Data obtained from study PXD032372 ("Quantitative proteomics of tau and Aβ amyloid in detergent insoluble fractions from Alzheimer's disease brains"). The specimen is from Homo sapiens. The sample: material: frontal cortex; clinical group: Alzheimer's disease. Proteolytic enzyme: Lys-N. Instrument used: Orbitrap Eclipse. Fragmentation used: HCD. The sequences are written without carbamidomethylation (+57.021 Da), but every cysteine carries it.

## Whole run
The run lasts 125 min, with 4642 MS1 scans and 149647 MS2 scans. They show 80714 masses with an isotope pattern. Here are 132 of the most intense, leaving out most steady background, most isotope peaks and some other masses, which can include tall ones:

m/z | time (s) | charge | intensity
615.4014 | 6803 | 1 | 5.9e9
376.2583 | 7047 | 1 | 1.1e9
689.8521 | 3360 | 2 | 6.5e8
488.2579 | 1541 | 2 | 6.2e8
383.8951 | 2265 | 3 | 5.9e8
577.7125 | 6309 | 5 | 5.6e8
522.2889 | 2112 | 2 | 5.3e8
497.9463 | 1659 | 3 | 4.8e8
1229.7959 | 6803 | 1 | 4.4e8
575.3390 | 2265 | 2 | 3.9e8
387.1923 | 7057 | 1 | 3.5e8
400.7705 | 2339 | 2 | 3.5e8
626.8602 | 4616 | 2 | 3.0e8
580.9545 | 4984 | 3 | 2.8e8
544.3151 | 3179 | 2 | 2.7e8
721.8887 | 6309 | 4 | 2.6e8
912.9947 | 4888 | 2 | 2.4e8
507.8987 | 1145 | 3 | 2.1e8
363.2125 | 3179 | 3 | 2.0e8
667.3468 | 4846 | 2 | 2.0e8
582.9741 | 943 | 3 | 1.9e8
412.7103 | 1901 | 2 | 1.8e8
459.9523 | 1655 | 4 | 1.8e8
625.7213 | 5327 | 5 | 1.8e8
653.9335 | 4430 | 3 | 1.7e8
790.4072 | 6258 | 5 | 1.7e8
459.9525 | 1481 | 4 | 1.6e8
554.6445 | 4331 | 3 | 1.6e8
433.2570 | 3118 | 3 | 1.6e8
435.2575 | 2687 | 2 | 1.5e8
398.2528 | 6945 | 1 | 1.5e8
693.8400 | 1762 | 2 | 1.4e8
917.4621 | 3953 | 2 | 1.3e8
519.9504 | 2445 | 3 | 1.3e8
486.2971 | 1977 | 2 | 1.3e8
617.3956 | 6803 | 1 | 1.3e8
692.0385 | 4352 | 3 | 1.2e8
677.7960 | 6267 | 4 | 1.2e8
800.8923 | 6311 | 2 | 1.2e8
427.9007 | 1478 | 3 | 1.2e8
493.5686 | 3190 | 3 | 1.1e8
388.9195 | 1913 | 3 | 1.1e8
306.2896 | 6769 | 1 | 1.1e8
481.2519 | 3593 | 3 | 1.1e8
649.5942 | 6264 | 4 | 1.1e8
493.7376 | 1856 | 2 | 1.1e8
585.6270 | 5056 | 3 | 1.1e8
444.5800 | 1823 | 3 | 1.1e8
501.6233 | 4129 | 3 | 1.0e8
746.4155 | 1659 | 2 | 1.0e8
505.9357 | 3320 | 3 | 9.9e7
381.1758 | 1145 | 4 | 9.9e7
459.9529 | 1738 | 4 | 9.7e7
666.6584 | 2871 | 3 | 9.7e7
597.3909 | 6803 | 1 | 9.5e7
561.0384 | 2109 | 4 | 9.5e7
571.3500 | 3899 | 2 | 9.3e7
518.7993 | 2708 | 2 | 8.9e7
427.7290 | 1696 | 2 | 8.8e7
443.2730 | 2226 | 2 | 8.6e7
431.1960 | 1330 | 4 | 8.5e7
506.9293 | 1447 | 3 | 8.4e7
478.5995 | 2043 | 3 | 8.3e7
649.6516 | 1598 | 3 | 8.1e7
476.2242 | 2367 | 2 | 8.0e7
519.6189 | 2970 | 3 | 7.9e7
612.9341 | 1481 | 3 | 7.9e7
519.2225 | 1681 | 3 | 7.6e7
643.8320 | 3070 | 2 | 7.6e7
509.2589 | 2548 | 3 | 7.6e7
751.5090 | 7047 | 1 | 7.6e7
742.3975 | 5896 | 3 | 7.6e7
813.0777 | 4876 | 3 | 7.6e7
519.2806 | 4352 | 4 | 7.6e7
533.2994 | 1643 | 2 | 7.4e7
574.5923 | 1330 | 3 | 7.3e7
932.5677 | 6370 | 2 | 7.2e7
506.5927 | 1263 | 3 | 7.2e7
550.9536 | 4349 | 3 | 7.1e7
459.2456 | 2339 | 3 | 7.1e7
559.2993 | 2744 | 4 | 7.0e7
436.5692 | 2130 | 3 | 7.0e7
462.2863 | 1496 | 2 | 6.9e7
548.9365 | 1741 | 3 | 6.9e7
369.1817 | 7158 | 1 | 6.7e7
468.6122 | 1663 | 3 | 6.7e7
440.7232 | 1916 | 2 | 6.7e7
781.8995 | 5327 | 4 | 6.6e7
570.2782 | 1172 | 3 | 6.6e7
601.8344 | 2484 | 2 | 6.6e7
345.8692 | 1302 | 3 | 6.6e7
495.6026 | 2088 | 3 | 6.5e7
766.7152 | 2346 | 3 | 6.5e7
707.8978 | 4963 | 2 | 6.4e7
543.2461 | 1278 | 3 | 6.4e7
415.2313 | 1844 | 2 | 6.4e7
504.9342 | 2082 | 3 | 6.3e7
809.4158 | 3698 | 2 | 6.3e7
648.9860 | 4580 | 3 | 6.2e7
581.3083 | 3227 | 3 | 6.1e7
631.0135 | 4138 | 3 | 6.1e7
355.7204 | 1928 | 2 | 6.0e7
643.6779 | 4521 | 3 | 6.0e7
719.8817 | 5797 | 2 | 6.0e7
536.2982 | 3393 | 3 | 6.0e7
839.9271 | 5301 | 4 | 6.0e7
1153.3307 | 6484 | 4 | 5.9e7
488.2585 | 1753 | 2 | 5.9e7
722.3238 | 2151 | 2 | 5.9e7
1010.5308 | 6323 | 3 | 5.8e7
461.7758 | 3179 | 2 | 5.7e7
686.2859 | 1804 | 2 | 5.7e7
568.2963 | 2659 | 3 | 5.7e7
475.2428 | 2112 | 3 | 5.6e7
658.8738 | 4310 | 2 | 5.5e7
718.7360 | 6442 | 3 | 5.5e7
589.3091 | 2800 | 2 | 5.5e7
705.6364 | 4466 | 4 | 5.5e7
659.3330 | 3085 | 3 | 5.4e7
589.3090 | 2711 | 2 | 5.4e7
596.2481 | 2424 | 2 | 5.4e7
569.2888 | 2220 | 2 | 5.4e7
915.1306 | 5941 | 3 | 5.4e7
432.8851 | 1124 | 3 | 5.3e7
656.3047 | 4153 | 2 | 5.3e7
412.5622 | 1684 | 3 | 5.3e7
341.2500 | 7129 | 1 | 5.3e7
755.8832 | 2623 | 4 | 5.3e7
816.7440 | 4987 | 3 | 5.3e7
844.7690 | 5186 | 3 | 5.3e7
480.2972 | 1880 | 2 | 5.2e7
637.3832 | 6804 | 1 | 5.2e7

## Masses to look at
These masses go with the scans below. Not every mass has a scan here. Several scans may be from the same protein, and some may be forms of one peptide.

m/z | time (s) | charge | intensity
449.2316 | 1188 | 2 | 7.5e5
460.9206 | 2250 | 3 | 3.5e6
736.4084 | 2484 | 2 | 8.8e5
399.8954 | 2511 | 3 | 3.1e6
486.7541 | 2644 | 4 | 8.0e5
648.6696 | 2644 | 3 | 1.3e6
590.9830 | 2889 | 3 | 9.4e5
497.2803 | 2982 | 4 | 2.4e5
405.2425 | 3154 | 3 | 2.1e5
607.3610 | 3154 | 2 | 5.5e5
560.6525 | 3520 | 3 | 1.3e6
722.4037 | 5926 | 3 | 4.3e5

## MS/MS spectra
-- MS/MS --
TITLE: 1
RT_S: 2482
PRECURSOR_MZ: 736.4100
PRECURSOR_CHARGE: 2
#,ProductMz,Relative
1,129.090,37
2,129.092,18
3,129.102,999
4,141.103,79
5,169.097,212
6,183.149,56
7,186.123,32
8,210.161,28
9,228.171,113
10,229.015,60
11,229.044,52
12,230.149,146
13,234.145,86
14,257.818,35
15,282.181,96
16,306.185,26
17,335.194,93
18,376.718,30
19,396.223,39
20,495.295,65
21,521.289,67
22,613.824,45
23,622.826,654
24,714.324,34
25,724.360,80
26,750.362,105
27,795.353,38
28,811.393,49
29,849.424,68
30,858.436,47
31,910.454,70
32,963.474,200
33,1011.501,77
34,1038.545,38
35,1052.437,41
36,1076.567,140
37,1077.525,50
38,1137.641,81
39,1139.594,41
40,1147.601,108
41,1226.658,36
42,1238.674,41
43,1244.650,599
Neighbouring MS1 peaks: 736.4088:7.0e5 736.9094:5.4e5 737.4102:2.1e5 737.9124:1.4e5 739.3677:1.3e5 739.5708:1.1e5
Peak annotations: int. PA-28 at 141.103, int. PA at 169.097, b2-18 at 210.161, b2 at 228.171, int. TK at 230.149, y2 at 234.145, int. PAI at 282.181, y3 at 335.194, int. PAIN at 396.223, int. PAINV at 495.295, y5 at 521.289, y12-18^2 at 613.824, y12^2 at 622.826, y7 at 750.362, y8 at 849.424, y9 at 963.474, b10 at 1038.545, y10 at 1076.567, b11 at 1137.641, y11 at 1147.601, y12-18 at 1226.658, b12 at 1238.674, y12 at 1244.650
Candidates, best first:
1) KVPAINVNDSVTKS (99%)

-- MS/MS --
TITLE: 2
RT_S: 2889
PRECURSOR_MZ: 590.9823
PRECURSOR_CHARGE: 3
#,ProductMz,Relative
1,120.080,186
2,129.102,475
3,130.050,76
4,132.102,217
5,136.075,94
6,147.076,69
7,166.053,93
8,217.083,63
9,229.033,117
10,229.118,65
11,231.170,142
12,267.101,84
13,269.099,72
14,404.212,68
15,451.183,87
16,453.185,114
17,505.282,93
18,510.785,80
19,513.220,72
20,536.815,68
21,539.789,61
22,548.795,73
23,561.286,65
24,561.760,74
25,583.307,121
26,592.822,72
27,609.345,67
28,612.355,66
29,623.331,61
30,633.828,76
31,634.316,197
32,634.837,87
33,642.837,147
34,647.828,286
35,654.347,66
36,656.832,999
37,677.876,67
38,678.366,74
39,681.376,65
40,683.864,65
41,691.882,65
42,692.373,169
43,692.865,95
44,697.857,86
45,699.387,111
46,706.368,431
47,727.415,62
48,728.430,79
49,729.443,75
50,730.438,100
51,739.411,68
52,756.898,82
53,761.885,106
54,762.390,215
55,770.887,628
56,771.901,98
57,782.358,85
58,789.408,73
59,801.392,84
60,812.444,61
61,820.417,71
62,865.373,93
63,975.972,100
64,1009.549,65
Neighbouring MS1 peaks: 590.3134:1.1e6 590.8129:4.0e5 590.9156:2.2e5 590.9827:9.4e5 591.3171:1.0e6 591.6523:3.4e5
Peak annotations: y1 at 132.102, int. SE at 217.083, int. EV at 229.118, y2 at 231.170, b10^2 at 505.282, b11-18^2 at 539.789, b11^2 at 548.795, b12-18^2 at 583.307, b5 at 612.355, b13-18^2 at 647.828, b13^2 at 656.832, b6-18 at 681.376, b14-17^2 at 697.857, b6 at 699.387, b14^2 at 706.368, b15-18^2 at 761.885, y7 at 762.390, b15^2 at 770.887, b16^2 at 820.417, b10 at 1009.549
Candidates, best first:
1) KRQAQSPGGVSSEVEVL (99%)

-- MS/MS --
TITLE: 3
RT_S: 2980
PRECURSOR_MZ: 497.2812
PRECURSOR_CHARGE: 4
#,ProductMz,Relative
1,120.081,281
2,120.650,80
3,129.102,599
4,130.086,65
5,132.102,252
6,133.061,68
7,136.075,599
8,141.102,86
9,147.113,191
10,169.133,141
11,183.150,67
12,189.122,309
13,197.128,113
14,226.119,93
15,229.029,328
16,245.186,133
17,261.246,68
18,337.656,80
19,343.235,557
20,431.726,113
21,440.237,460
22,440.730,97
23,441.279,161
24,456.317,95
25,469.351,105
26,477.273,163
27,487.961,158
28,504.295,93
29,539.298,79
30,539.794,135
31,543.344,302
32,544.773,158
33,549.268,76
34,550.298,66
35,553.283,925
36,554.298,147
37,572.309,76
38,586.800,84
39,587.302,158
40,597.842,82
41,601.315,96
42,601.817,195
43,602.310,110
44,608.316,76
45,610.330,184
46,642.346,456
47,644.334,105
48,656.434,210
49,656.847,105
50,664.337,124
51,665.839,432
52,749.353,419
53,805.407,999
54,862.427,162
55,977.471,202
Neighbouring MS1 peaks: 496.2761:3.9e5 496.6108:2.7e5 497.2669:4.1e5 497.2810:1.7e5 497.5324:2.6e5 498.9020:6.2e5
Peak annotations: y1-18 at 129.102, y1-17 at 130.086, y1 at 147.113, y3 at 343.235, b8-17^2 at 431.726, b8^2 at 440.237, y8^2 at 441.279, y4 at 456.317, y5 at 543.344, b10-17^2 at 544.773, b10^2 at 553.283, y11^2 at 597.842, b11^2 at 601.817, y6 at 656.434, b12-18^2 at 656.847, int. PSEPRP at 664.337, b12^2 at 665.839, b8-17 at 862.427
Candidates, best first:
1) KPSEPRPSPEPQISIPVK (99%)

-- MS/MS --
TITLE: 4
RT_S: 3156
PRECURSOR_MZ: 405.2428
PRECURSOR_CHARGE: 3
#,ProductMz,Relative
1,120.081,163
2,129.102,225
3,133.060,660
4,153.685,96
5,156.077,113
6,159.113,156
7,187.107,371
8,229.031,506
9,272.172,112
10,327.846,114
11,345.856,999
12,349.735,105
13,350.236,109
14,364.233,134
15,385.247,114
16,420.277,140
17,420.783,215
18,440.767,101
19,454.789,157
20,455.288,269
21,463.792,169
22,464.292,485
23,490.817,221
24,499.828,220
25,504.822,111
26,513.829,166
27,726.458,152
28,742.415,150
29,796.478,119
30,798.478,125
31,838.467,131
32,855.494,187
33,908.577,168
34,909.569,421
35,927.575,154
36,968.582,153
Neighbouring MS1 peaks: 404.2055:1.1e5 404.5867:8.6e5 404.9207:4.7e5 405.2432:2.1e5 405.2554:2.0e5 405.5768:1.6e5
Peak annotations: b2^2 at 129.102, y1 at 133.060, y4-17 at 455.288, b6 at 742.415, b7-17 at 838.467, b7 at 855.494, b8 at 968.582
Candidates, best first:
1) KKLQDELLLN (95%)

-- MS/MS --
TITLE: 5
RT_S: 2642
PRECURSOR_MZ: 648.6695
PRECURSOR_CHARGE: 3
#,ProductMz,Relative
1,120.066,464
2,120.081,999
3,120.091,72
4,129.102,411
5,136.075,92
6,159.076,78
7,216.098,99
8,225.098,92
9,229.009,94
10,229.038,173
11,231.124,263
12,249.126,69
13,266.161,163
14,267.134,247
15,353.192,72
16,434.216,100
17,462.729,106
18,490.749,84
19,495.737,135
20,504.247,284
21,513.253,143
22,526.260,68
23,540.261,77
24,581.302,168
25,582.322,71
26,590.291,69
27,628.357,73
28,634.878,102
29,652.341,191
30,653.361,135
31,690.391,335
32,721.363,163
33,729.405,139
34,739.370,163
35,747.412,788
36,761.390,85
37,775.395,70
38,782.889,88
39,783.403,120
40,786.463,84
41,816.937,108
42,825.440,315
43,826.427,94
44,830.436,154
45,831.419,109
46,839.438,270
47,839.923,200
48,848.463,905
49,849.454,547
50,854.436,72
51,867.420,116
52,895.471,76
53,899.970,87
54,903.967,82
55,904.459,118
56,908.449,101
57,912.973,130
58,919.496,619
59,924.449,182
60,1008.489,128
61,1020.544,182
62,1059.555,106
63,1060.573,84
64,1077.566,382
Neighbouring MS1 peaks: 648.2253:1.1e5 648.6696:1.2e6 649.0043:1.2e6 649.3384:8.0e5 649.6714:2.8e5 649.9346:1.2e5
Peak annotations: y1 at 120.066, immonium F at 120.081, int. AS at 159.076, int. SQ at 216.098, int. HS at 225.098, y2-18 at 249.126, b2 at 266.161, y2 at 267.134, b3 at 353.192, b8^2 at 434.216, b9^2 at 462.729, b10-18^2 at 504.247, b10^2 at 513.253, b11-17^2 at 540.261, b5 at 581.302, b12-18^2 at 590.291, b6 at 652.341, y6 at 690.391, b7-18 at 721.363, y7-18 at 729.405, b7 at 739.370, y7 at 747.412, b16^2 at 782.889, b17^2 at 839.438, y17^2 at 839.923, y8 at 848.463, b8 at 867.420, b18-18^2 at 903.967, b18-17^2 at 904.459, y18^2 at 908.449, b18^2 at 912.973, y9 at 919.496, b9 at 924.449, y10 at 1020.544, y11-18 at 1059.555, y11 at 1077.566
Candidates, best first:
1) KHSLDASQGTATGPRGIFT (99%)

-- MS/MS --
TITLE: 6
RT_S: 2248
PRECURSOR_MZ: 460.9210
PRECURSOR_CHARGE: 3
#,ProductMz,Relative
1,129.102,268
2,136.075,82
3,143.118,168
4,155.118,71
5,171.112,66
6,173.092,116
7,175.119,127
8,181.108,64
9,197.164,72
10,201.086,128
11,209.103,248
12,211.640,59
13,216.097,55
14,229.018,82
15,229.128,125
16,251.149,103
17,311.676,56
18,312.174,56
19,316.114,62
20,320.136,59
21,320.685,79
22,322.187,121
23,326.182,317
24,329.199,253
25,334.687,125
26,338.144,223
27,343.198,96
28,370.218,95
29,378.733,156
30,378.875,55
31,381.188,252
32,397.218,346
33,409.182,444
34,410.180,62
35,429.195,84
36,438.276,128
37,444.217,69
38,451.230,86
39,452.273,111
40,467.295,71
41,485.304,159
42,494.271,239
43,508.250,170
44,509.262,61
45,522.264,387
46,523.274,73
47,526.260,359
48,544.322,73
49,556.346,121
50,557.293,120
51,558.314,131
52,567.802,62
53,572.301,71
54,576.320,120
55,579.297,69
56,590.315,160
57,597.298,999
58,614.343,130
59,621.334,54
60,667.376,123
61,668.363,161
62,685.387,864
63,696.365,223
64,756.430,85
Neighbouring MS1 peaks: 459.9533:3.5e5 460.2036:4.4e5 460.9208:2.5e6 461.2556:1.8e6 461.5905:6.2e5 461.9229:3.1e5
Peak annotations: b2^2 at 129.102, y2-18 at 171.112, int. EA-28 at 173.092, int. AH-28 at 181.108, int. EA at 201.086, int. AH at 209.103, int. HL at 251.149, int. DEA at 316.114, int. EAH-18 at 320.136, int. AHL at 322.187, y3 at 326.182, b6-17^2 at 334.687, int. EAH at 338.144, b6^2 at 343.198, y4 at 397.218, int. AEAH at 409.182, int. LDEA at 429.195, int. EAHL at 451.230, b4-18 at 467.295, b4 at 485.304, y5-18 at 508.250, y5 at 526.260, y6 at 597.298, b5 at 614.343, b6-18 at 667.376, b6-17 at 668.363, b6 at 685.387, y7 at 696.365
Candidates, best first:
1) KKLDEAVAEAHLG (99%)

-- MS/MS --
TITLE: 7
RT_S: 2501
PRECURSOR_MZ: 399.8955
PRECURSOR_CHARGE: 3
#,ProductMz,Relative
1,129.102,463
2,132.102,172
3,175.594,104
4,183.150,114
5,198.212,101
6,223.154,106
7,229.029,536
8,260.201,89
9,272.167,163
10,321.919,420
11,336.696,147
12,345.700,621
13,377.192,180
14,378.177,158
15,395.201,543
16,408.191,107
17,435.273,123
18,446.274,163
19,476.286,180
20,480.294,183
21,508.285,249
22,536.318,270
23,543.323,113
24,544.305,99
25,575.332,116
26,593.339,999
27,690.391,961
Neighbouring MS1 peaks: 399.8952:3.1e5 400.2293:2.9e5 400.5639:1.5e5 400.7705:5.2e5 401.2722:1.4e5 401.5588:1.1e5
Peak annotations: y6-18^2 at 336.696, y6^2 at 345.700, b3-18 at 377.192, b3-17 at 378.177, b3 at 395.201, y3 at 435.273, a4 at 480.294, b4 at 508.285, y4 at 536.318, y5-18 at 575.332, y5 at 593.339, y6 at 690.391
Candidates, best first:
1) KEHIPGTLRF (99%)

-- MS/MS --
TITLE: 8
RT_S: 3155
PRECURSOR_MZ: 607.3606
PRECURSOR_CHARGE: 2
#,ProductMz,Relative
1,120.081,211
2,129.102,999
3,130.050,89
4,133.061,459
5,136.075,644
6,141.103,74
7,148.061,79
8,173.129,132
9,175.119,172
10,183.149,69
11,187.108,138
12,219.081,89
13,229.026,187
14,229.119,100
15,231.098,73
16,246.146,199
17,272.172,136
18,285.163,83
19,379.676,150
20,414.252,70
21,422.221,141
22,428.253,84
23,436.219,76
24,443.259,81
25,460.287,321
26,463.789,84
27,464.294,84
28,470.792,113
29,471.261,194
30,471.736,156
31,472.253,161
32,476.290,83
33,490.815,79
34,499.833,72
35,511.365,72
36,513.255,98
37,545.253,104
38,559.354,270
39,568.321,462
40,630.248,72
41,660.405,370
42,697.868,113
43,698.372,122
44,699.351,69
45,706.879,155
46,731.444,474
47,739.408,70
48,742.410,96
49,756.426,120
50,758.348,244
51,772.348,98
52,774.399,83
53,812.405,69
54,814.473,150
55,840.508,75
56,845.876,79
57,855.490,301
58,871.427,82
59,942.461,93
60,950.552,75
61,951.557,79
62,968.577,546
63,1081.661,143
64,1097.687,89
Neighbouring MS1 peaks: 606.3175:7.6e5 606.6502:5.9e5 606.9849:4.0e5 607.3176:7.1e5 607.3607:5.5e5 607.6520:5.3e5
Same neutral mass as scan 4, at another charge and at about the same time. Recurring here: that scan's b6, b7, b8 and y1.
Peak annotations: y1 at 133.061, y2-17 at 229.119, y2 at 246.146, b7^2 at 428.253, y6-18 at 698.372, y6-17 at 699.351, b6 at 742.410, b7 at 855.490, b8-17 at 951.557, b8 at 968.577, b9 at 1081.661
Candidates, best first:
1) KKLQDELLLN (90%)

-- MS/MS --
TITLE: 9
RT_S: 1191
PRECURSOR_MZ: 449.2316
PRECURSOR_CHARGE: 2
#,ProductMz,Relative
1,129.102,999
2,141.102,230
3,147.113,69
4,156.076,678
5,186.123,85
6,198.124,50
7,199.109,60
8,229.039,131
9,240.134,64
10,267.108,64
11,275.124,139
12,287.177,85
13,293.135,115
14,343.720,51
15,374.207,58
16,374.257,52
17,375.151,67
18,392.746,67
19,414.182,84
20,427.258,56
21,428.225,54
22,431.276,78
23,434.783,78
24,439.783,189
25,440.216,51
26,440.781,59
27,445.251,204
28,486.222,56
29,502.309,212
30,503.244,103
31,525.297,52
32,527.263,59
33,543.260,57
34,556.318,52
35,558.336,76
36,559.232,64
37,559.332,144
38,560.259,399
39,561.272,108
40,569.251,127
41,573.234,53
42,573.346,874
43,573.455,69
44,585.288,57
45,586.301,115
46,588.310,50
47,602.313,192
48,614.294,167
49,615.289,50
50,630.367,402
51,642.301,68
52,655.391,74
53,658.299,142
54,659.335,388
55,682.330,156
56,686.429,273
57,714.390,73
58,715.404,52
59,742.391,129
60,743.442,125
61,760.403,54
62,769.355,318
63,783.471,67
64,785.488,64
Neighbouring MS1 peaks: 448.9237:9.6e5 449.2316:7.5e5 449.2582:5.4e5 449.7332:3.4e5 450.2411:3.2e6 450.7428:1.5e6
Peak annotations: y1 at 156.076, b2-18 at 198.124, b2-17 at 199.109, y2-18 at 275.124, y2 at 293.135, y4 at 569.251, b5-17 at 588.310, y5 at 682.330, a6 at 714.390, b6 at 742.391, y6 at 769.355
Candidates, best first:
1) KSLFEHH (95%)

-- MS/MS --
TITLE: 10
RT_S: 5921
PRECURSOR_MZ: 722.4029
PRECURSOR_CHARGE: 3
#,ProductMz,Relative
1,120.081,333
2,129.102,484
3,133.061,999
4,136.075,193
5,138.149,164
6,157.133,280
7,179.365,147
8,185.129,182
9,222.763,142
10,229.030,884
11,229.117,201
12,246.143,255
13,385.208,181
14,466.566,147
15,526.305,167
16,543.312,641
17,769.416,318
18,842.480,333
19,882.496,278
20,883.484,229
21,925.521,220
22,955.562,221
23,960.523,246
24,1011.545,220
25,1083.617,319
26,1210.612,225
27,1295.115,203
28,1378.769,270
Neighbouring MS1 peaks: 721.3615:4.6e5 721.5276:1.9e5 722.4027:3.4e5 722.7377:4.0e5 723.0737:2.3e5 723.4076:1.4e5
Peak annotations: y1 at 133.061, int. LA-28 at 157.133, int. LA at 185.129, y2-17 at 229.117, y2 at 246.143, b7^2 at 385.208, b5 at 543.312, b7 at 769.416, y8 at 842.480, b8 at 882.496, y9 at 955.562, b18^2 at 960.523, b9 at 1011.545, y10 at 1083.617, b11 at 1210.612, y13-18 at 1378.769
Candidates, best first:
1) KAETLPEIEAQLAQRVAALN (90%)

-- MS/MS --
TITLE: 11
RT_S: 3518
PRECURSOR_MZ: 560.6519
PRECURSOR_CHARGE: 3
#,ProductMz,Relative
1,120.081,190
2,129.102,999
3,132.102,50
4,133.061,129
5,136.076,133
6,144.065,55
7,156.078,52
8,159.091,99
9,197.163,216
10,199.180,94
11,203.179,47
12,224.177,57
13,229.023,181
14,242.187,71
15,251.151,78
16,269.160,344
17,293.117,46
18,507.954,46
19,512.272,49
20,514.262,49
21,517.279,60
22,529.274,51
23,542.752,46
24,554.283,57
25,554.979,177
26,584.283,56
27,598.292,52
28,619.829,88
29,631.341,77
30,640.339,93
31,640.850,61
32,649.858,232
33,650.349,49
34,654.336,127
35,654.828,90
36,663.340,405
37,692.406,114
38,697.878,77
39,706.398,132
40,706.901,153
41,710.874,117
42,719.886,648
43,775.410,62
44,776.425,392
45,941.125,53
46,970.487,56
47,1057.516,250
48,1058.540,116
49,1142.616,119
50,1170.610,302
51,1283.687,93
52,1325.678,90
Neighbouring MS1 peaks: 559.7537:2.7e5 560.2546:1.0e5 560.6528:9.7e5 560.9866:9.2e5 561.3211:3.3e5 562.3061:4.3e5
Peak annotations: y1 at 132.102, b2-18 at 224.177, b2 at 242.187, y2-18 at 251.151, y2 at 269.160, precursor-17^3 at 554.979, y10^2 at 619.829, b11-18^2 at 640.850, b11^2 at 649.858, y11-18^2 at 654.336, y11-17^2 at 654.828, y11^2 at 663.340, b12-17^2 at 697.878, b12^2 at 706.398, b12^2 iso1 at 706.901, y12-18^2 at 710.874, y12^2 at 719.886, y13^2 at 776.425, y11 at 1325.678
Candidates, best first:
1) KLLSESNERLQLHL (99%)

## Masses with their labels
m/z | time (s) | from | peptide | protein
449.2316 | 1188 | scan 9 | KSLFEHH | PPFIA3 (or a close relative)
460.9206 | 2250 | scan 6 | KKLDEAVAEAHLG | AHCY
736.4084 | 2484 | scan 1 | KVPAINVNDSVTKS | AHCY
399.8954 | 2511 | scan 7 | KEHIPGTLRF | PDHX
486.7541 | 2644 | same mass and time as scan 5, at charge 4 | KHSLDASQGTATGPRGIFT | PDHX
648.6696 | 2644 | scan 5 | KHSLDASQGTATGPRGIFT | PDHX
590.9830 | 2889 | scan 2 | KRQAQSPGGVSSEVEVL | PPFIA3
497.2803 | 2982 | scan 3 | KPSEPRPSPEPQISIPVK | PDHX
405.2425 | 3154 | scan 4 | KKLQDELLLN | PPFIA3
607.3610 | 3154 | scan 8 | KKLQDELLLN | PPFIA3
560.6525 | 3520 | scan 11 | KLLSESNERLQLHL | PPFIA3 (or a close relative)
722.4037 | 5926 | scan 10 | KAETLPEIEAQLAQRVAALN | PPFIA3

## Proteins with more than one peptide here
- Scans 1 and 6: 2 peptides of Adenosylhomocysteinase (AHCY, P23526). These scans cover residues 174-187 and 388-400 of its 432 residues.
- Scans 2, 4, 8, 9, 10 and 11: 5 peptides of Liprin-alpha-3 (PPFIA3, O75145). These scans cover residues 137-153, 157-163, 367-386, 436-449 and 470-479 of its 1194 residues. 2 of the peptides could also come from a close relative.
- Scans 3, 5 and 7: 3 peptides of Pyruvate dehydrogenase protein X component, mitochondrial (PDHX, O00330). These scans cover residues 155-182 and 194-212 of its 501 residues.